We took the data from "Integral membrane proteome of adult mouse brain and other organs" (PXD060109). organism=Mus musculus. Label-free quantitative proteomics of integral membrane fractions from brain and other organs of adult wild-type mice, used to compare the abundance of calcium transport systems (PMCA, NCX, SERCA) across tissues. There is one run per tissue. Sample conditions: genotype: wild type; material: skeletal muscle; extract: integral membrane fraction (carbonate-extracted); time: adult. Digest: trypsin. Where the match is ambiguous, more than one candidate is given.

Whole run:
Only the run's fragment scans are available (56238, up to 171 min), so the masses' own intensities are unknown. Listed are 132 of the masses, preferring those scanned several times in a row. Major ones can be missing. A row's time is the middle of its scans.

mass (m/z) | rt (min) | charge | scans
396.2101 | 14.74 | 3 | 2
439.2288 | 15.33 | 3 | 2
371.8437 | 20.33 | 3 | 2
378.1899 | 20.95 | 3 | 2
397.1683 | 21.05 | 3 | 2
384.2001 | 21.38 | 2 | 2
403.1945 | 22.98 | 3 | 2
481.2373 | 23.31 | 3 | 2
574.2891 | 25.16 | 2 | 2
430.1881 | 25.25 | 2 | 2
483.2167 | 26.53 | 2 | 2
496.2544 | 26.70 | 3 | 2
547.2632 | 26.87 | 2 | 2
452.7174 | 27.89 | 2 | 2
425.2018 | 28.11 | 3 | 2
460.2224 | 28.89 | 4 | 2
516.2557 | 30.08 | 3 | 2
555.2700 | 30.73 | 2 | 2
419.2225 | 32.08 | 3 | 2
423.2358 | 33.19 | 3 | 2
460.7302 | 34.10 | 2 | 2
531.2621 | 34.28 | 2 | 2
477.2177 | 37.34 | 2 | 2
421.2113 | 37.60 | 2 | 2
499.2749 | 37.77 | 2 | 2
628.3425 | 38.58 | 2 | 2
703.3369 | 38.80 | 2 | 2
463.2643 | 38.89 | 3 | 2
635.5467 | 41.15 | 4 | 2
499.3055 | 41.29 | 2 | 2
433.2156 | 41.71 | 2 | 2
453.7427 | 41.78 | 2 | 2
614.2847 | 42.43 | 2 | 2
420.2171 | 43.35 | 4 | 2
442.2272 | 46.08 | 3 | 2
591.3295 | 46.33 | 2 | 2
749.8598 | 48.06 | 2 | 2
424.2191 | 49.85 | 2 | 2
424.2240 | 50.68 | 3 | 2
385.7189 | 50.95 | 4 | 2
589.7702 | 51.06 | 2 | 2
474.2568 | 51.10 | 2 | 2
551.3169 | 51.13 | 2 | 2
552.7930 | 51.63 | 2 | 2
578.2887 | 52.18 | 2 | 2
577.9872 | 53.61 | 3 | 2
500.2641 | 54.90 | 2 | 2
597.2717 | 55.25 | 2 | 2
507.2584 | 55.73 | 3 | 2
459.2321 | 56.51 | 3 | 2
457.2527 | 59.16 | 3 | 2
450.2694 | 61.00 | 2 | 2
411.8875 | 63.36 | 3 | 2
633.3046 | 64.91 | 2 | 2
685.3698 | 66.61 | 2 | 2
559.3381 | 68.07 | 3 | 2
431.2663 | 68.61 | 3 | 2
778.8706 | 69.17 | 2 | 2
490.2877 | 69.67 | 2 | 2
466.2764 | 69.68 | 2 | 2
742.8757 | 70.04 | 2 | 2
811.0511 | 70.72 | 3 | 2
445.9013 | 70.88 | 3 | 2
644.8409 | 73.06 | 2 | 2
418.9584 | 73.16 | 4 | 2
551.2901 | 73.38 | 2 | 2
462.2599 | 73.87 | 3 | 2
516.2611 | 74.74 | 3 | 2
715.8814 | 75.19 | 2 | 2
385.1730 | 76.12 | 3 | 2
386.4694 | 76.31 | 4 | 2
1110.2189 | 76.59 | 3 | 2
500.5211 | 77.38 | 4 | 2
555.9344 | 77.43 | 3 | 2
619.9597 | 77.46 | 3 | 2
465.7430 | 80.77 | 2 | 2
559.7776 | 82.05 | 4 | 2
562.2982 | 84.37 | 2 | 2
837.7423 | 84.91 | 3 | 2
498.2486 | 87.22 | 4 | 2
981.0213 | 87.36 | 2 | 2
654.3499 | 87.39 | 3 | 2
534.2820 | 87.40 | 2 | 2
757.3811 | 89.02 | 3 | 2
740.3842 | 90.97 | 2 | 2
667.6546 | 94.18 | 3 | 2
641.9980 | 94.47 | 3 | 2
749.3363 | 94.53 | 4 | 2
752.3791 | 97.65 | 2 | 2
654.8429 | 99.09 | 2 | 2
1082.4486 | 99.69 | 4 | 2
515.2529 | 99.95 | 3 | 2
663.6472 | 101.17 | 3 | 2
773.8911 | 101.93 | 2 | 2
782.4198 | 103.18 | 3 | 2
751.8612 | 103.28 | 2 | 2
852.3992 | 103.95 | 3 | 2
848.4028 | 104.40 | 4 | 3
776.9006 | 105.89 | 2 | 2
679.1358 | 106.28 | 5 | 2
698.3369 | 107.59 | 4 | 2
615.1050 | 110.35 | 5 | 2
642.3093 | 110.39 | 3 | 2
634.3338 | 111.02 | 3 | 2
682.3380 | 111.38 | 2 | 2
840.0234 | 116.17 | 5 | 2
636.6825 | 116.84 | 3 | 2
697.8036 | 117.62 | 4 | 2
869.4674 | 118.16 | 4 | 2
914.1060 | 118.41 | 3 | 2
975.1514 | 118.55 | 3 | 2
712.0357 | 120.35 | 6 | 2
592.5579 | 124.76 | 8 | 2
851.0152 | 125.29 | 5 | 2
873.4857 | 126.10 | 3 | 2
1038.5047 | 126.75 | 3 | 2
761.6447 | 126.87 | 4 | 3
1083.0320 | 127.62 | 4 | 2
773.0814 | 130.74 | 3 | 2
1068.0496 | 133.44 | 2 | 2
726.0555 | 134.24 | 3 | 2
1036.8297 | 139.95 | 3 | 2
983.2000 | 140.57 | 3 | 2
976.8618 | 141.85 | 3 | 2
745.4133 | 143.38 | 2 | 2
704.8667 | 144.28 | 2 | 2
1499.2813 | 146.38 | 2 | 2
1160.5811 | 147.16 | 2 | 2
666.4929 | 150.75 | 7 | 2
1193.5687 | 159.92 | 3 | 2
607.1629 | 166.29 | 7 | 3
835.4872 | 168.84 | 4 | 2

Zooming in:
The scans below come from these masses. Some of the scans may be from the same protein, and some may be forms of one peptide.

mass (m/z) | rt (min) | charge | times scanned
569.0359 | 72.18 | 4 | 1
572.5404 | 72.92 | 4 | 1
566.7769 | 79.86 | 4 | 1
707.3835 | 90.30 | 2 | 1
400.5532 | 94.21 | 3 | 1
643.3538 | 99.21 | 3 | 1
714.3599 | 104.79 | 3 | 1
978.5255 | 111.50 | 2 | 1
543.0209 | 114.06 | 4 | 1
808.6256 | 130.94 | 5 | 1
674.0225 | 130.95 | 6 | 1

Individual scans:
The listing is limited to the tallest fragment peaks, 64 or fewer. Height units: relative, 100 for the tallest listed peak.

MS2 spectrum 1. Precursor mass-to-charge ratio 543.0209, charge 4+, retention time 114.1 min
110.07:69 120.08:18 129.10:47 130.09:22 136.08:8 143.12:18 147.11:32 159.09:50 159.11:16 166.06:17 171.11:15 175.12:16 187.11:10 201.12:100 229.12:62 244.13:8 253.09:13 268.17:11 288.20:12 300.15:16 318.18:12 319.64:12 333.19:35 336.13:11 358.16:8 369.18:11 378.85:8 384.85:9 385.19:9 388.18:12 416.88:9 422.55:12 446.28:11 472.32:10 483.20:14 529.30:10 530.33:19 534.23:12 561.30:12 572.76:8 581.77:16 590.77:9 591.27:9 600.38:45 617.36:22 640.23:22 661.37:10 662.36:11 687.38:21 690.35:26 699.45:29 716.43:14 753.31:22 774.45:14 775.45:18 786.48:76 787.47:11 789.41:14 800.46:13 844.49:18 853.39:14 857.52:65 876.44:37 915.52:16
Proposed peptide: (+27.99)-HSTFHGEDKLISVEDLWK, 0.80; else HS(+27.99)TFHGEDKLISVEDLWK, 0.05
Too few site-determining ions to place the modification firmly.
Fragment annotation, assuming the first: imm(H) 110.07 | imm(F) 120.08 | y_1-H2O 129.10 | y_1-NH3 130.09 | y_1 147.11 | imm(W) 159.09 | b_1 166.06 | b_2 253.09 | b_5²⁺ 319.64 | y_2 333.19 | b_3-H2O 336.13 | EDL internal 358.16 | y_3 446.28 | b_4-H2O 483.20 | b_9²⁺ 534.23 | y_4 561.30 | b_10-H2O²⁺ 581.77 | b_10²⁺ 590.77 | b_10²⁺ M+1 591.27 | y_5 690.35 | y_6 789.41 | b_15-H2O²⁺ 853.39 | y_7 876.44

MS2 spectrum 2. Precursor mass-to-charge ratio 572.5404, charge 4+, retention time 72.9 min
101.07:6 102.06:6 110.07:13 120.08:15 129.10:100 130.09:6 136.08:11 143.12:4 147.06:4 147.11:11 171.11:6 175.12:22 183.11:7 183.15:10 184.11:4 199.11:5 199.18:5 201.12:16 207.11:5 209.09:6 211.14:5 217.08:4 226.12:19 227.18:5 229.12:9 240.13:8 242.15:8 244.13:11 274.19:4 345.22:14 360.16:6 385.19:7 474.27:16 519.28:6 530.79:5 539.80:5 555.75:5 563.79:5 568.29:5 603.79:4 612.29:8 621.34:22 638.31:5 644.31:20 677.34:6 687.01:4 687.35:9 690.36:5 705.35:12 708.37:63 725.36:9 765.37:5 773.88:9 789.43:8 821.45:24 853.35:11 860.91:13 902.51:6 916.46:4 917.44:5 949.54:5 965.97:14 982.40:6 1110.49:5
Proposed peptide: IDKPLC(+71.04)HSEDEKLSFEAVR, 0.90
Fragment annotation: imm(E) 102.06 | imm(H) 110.07 | imm(F) 120.08 | AV-CO internal 143.12 | AV internal 171.11 | y_1 175.12 | PL-CO internal 183.15 | a_2 201.12 | PL internal 211.14 | SE internal 217.08 | b_2 229.12 | DK internal 244.13 | y_2 274.19 | y_3 345.22 | PLC(+71.04) internal 385.19 | y_4 474.27 | y_9-H2O²⁺ 530.79 | y_9²⁺ 539.80 | precursor-NH3⁴⁺ 568.29 | y_5 621.34 | y_16³⁺ 644.31 | y_17³⁺ 687.01 | y_6-H2O 690.36 | y_12²⁺ 705.35 | y_6 708.37 | y_18³⁺ 725.36 | y_13²⁺ 773.88 | y_7 821.45 | y_14²⁺ 860.91 | y_15²⁺ 917.44 | y_8 949.54 | y_16²⁺ 965.97

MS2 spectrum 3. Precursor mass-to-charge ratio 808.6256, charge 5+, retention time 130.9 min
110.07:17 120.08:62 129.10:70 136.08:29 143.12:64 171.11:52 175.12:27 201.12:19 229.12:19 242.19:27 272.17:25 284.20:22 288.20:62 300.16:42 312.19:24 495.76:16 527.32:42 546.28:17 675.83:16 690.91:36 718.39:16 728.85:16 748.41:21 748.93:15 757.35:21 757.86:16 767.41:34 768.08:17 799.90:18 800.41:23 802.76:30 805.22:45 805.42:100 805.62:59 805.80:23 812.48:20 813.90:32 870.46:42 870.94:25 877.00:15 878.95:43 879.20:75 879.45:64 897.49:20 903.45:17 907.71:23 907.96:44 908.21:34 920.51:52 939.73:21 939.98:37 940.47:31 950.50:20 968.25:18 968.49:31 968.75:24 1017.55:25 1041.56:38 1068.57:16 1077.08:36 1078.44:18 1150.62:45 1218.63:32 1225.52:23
Proposed peptide: AVLKDPNDHTVC(+57.02)YLLFANQSEKDILLRPELEELR, 0.99
Fragment annotation: imm(H) 110.07 | imm(F) 120.08 | imm(Y) 136.08 | a_2 143.12 | b_2 171.11 | y_1 175.12 | TV internal 201.12 | DI internal 229.12 | LK internal 242.19 | b_3 284.20 | y_2 288.20 | b_9²⁺ 495.76 | b_5 527.32 | b_12²⁺ 675.83 | y_11²⁺ 690.91 | y_18³⁺ 718.39 | b_13²⁺ 757.35 | y_19³⁺ 767.41 | precursor-NH3⁵⁺ 805.22 | precursor-NH3⁵⁺ M+1 805.42 | precursor-NH3⁵⁺ M+2 805.62 | y_13²⁺ 812.48 | b_14²⁺ 813.90 | y_14²⁺ 877.00 | y_15²⁺ 920.51 | y_23³⁺ 950.50 | y_8 1041.56 | y_18-NH3²⁺ 1068.57 | y_18²⁺ 1077.08 | y_19²⁺ 1150.62

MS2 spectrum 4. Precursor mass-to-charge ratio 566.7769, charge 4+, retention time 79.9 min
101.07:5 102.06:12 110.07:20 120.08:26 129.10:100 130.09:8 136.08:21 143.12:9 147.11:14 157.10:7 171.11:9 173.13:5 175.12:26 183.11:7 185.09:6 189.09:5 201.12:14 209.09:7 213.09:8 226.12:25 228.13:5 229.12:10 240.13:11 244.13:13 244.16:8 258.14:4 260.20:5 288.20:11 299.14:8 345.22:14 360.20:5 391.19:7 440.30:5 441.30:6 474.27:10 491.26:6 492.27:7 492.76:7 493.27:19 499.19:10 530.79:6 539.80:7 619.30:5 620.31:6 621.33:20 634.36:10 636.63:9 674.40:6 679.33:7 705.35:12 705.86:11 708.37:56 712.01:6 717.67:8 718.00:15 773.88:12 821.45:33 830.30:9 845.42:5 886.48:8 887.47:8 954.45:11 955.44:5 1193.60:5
Against scan 2, this peptide measures about 23.05 Da lighter. Recurring here: scan 2's y_3, y_4, y_5, y_6, y_7, y_9²⁺, y_12²⁺ and y_13²⁺. Shifted by that mass, divided by the ion's charge: that scan's y_16²⁺ to 954.45, y_16³⁺ to 636.63, y_17³⁺ to 679.33, y_18³⁺ to 717.67.
Proposed peptide: IDKPLC(+47.98)HSEDEKLSFEAVR, 0.85
Fragment annotation: imm(E) 102.06 | imm(H) 110.07 | imm(F) 120.08 | y_1 175.12 | a_2 201.12 | b_2 229.12 | y_3 345.22 | y_9³⁺ 360.20 | y_4 474.27 | PLC(+47.98)H internal 499.19 | y_9-H2O²⁺ 530.79 | y_9²⁺ 539.80 | y_5 621.33 | y_16³⁺ 636.63 | y_17³⁺ 679.33 | y_12²⁺ 705.35 | y_6 708.37 | y_18³⁺ 717.67 | y_18³⁺ M+1 718.00 | y_13²⁺ 773.88 | y_7 821.45 | y_16²⁺ 954.45 | y_10 1193.60

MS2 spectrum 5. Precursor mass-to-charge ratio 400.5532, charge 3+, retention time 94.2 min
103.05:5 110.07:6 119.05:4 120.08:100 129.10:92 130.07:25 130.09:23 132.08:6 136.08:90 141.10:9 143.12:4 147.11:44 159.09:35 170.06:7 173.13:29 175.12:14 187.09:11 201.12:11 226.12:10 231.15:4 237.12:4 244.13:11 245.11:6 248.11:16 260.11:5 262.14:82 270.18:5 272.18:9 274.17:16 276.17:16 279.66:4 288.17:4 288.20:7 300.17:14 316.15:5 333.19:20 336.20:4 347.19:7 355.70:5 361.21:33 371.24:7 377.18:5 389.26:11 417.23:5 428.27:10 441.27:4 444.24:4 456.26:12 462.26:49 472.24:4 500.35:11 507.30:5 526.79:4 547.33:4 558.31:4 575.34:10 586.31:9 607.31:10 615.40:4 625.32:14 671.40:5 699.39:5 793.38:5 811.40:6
Proposed peptide: FKLWYTVDK, 0.99
Fragment annotation: imm(F) 120.08 | y_1-H2O 129.10 | y_1-NH3 130.09 | imm(Y) 136.08 | y_1 147.11 | imm(W) 159.09 | TV-CO internal 173.13 | TV internal 201.12 | y_2-H2O 244.13 | y_2-NH3 245.11 | y_2 262.14 | LW-CO internal 272.18 | b_2 276.17 | b_4-NH3²⁺ 279.66 | b_4²⁺ 288.17 | LW internal 300.17 | TVD internal 316.15 | y_3 361.21 | b_3-H2O 371.24 | b_3 389.26 | KLW internal 428.27 | y_4-H2O 444.24 | y_4 462.26 | y_8²⁺ 526.79 | b_4 575.34 | y_5-H2O 607.31 | y_5 625.32 | y_6-H2O 793.38 | y_6 811.40

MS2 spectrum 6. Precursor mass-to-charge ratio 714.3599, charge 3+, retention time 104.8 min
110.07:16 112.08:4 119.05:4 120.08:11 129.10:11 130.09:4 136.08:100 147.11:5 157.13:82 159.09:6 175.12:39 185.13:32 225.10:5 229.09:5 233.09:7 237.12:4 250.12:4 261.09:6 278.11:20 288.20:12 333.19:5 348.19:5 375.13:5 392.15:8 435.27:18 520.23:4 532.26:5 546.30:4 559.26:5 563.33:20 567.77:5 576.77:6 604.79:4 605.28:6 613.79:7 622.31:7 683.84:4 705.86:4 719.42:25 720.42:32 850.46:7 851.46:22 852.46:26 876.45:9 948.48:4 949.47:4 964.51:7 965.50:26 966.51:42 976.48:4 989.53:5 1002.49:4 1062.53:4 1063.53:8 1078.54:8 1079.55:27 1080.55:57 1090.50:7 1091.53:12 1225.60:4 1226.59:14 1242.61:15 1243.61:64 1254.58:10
Proposed peptide: HSTFHGEDKLISVEDLWK, 0.90
Fragment annotation: imm(H) 110.07 | imm(F) 120.08 | y_1-H2O 129.10 | y_1-NH3 130.09 | y_1 147.11 | imm(W) 159.09 | b_2 225.10 | y_2 333.19 | b_9²⁺ 520.23 | b_10-H2O²⁺ 567.77 | b_10²⁺ 576.77 | y_7 876.45 | y_8 989.53

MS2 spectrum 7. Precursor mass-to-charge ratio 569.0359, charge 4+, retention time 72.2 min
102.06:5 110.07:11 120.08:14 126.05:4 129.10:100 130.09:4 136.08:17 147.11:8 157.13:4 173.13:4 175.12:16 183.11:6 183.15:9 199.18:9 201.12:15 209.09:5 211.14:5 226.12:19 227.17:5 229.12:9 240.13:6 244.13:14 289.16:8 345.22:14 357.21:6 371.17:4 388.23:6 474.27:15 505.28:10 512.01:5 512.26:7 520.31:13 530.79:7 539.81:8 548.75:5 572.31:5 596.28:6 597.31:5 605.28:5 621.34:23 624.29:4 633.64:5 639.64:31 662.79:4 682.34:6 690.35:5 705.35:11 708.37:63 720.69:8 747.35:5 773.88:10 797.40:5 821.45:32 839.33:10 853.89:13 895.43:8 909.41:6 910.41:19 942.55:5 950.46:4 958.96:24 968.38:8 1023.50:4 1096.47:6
Compared with scan 4, the neutral mass is about 9.04 Da heavier. Shared peaks include that scan's y_1, y_3, y_4, y_5, y_6, y_7, y_12²⁺ and y_13²⁺. Shifted by that mass, divided by the ion's charge: that scan's y_16²⁺ to 958.96, y_16³⁺ to 639.64, y_17³⁺ to 682.34, y_18³⁺ to 720.69.
Proposed peptide: IDKPLC(+57.02)HSEDEKLSFEAVR, 0.99
Fragment annotation: imm(E) 102.06 | imm(H) 110.07 | imm(F) 120.08 | y_1 175.12 | PL-CO internal 183.15 | a_2 201.12 | PL internal 211.14 | b_2 229.12 | DK internal 244.13 | y_3 345.22 | b_3 357.21 | PLC(+57.02) internal 371.17 | y_4 474.27 | y_17⁴⁺ 512.01 | y_17⁴⁺ M+1 512.26 | y_9-H2O²⁺ 530.79 | y_10²⁺ 597.31 | y_5 621.34 | y_16³⁺ 639.64 | b_11²⁺ 662.79 | y_17³⁺ 682.34 | y_12²⁺ 705.35 | y_6 708.37 | y_18³⁺ 720.69 | y_13²⁺ 773.88 | y_7 821.45 | y_14²⁺ 853.89 | y_16²⁺ 958.96

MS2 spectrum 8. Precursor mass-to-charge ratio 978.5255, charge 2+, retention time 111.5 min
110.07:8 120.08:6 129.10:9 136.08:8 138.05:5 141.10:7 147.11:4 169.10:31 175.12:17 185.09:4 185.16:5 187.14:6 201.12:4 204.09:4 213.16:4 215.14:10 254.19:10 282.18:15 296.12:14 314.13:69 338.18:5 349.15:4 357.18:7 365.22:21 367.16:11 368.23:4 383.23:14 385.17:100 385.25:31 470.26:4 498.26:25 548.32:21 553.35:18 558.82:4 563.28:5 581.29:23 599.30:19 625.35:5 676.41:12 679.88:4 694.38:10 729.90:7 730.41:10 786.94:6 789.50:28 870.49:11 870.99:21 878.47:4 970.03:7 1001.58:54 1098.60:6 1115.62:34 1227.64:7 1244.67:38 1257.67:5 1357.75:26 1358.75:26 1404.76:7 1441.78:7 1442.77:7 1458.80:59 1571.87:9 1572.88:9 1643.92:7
Proposed peptide: (+27.99)-STPAITLENPDIKYPLR, 0.85
Fragment annotation: imm(Y) 136.08 | PA-CO internal 141.10 | PA internal 169.10 | y_1 175.12 | IT-CO internal 187.14 | IT internal 215.14 | PAI internal 282.18 | b_3-H2O 296.12 | b_3 314.13 | a_4 357.18 | b_4-H2O 367.16 | y_3-NH3 368.23 | TPAI internal 383.23 | b_4 385.17 | y_3 385.25 | a_5 470.26 | b_5 498.26 | y_4 548.32 | b_6-H2O 581.29 | b_6 599.30 | PAITLE internal 625.35 | y_5 676.41 | b_7-H2O 694.38 | y_12²⁺ 729.90 | y_12²⁺ M+1 730.41 | y_6 789.50 | y_15²⁺ 870.49 | y_15²⁺ M+1 870.99 | y_8 1001.58 | y_9-NH3 1098.60 | y_9 1115.62 | y_10-NH3 1227.64 | y_10 1244.67 | y_11 1357.75 | y_11 M+1 1358.75 | y_12-NH3 1441.78 | y_12-NH3 M+1 1442.77 | y_12 1458.80 | y_13 1571.87 | y_13 M+1 1572.88

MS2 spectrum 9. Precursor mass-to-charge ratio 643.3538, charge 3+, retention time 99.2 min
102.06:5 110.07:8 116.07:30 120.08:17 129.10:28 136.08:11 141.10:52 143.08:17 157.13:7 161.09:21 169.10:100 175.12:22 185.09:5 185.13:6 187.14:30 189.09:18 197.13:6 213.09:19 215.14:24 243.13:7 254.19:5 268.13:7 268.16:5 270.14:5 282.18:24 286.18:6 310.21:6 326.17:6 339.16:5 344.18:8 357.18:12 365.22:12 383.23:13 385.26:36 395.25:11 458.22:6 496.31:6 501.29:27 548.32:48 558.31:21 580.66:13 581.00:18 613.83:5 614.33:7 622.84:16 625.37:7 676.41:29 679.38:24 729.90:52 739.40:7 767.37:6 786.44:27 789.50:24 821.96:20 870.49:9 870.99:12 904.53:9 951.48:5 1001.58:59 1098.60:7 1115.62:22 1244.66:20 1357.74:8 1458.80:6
Relative to scan 8, this peptide measures about 28.00 Da lighter. Shared peaks include scan 8's y_6, y_8, y_9, y_10, y_11, y_12, y_12²⁺ and y_15²⁺. Shifted by that mass: scan 8's b_4 to 357.18.
Proposed peptide: STPAITLENPDIKYPLR, 0.99
Fragment annotation: imm(E) 102.06 | imm(Y) 136.08 | PA-CO internal 141.10 | AI-CO internal 157.13 | a_2 161.09 | PA internal 169.10 | y_1 175.12 | PD-CO internal 185.09 | AI internal 185.13 | IT-CO internal 187.14 | b_2 189.09 | IT-H2O internal 197.13 | PD internal 213.09 | IT internal 215.14 | LE internal 243.13 | b_3-H2O 268.13 | AIT-H2O internal 268.16 | TPA internal 270.14 | PAI internal 282.18 | AIT internal 286.18 | PDI internal 326.17 | b_4-H2O 339.16 | TLE internal 344.18 | b_4 357.18 | TPAI internal 383.23 | y_3 385.26 | y_6²⁺ 395.25 | TLEN internal 458.22 | PAITL internal 496.31 | y_8²⁺ 501.29 | y_4 548.32 | y_9²⁺ 558.31 | y_15³⁺ 580.66 | y_15³⁺ M+1 581.00 | y_10-H2O²⁺ 613.83 | y_10-NH3²⁺ 614.33 | y_10²⁺ 622.84 | y_5 676.41 | y_11²⁺ 679.38 | y_12²⁺ 729.90 | y_13²⁺ 786.44 | y_6 789.50 | y_14²⁺ 821.96 | y_15²⁺ 870.49 | y_15²⁺ M+1 870.99 | y_7 904.53 | y_8 1001.58 | y_9-NH3 1098.60 | y_9 1115.62 | y_10 1244.66 | y_11 1357.74 | y_12 1458.80

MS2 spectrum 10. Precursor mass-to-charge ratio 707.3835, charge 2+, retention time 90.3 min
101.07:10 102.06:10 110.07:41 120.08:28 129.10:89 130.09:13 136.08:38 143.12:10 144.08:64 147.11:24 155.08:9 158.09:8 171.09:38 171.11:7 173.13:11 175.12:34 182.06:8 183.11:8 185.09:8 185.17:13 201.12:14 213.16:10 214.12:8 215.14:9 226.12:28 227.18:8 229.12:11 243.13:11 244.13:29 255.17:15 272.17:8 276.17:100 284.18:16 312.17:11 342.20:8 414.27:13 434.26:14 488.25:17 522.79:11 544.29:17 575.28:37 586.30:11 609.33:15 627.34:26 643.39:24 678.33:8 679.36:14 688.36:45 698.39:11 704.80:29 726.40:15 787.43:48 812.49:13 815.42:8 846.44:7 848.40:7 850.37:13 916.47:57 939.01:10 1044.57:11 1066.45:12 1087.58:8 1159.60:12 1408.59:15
Proposed peptide: (+27.99)-LIDKEVISPDTR, 0.90
Fragment annotation: imm(E) 102.06 | y_1-NH3 158.09 | y_1 175.12 | a_2 227.18 | b_2 255.17 | y_2 276.17 | a_3 342.20 | y_4 488.25 | y_9²⁺ 522.79 | y_5 575.28 | b_5-H2O 609.33 | b_5 627.34 | y_6 688.36 | b_6 726.40 | y_7 787.43 | y_8 916.47 | y_9 1044.57 | y_10 1159.60

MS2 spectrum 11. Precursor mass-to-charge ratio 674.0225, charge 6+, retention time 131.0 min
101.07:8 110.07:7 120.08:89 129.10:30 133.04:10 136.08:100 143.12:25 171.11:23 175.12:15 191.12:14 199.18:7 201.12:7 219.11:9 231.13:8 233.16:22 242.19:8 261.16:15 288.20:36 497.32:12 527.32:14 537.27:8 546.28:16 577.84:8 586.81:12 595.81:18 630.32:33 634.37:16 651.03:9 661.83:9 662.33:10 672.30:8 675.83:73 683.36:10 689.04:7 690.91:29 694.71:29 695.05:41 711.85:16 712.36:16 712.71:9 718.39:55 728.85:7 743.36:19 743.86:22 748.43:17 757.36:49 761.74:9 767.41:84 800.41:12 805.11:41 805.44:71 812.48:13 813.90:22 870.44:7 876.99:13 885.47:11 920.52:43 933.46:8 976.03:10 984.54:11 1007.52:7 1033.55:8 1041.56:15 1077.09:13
Same neutral mass as scan 3, at another charge and at about the same time. Shared peaks include scan 3's y_8, y_11²⁺, y_13²⁺, y_14²⁺, y_15²⁺, y_18²⁺, y_18³⁺ and y_19³⁺.
Proposed peptide: AVLKDPNDHTVC(+57.02)YLLFANQSEKDILLRPELEELR, 0.99
Fragment annotation: imm(Q) 101.07 | imm(H) 110.07 | imm(F) 120.08 | imm(C(cam)) 133.04 | imm(Y) 136.08 | a_2 143.12 | b_2 171.11 | y_1 175.12 | FA-CO internal 191.12 | TV internal 201.12 | FA internal 219.11 | LF-CO internal 233.16 | LK internal 242.19 | LF internal 261.16 | y_2 288.20 | b_5 527.32 | b_10-H2O²⁺ 537.27 | b_10²⁺ 546.28 | y_9²⁺ 577.84 | b_11-H2O²⁺ 586.81 | b_11²⁺ 595.81 | y_10²⁺ 634.37 | b_12²⁺ 675.83 | y_11²⁺ 690.91 | y_17³⁺ 694.71 | y_17³⁺ M+1 695.05 | y_18³⁺ 718.39 | y_12²⁺ 748.43 | b_13²⁺ 757.36 | y_19³⁺ 767.41 | y_20³⁺ 805.11 | y_20³⁺ M+1 805.44 | y_13²⁺ 812.48 | b_14²⁺ 813.90 | b_15²⁺ 870.44 | y_14²⁺ 876.99 | y_7 885.47 | y_15²⁺ 920.52 | y_16-NH3²⁺ 976.03 | y_16²⁺ 984.54 | y_8 1041.56 | y_18²⁺ 1077.09

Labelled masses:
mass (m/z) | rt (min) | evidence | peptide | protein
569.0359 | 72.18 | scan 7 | IDKPLC(+57.02)HSEDEKLSFEAVR | Stim1
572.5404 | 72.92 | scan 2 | IDKPLC(+71.04)HSEDEKLSFEAVR | Stim1
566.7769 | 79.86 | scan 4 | IDKPLC(+47.98)HSEDEKLSFEAVR | Stim1
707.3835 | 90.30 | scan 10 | (+27.99)-LIDKEVISPDTR | Cyb5r3
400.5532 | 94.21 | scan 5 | FKLWYTVDK | Cyb5r3
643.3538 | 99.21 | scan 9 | STPAITLENPDIKYPLR | Cyb5r3
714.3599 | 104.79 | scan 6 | HSTFHGEDKLISVEDLWK | Stim1
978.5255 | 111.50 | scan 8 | (+27.99)-STPAITLENPDIKYPLR | Cyb5r3
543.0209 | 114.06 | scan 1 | (+27.99)-HSTFHGEDKLISVEDLWK (site uncertain) | Stim1
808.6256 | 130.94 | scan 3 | AVLKDPNDHTVC(+57.02)YLLFANQSEKDILLRPELEELR | Cyb5r3
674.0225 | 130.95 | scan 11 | AVLKDPNDHTVC(+57.02)YLLFANQSEKDILLRPELEELR | Cyb5r3

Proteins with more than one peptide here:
- Scans 1, 2, 4, 6 and 7: 2 peptides of Stromal interaction molecule 1 (Stim1, P70302). These scans cover residues 51-69 and 105-122 of its 685 residues.
- Scans 3, 5, 8, 9, 10 and 11: 4 peptides of NADH-cytochrome b5 reductase 3 (Cyb5r3, Q9DCN2). These scans cover residues 30-58, 193-226 and 233-241 of its 301 residues.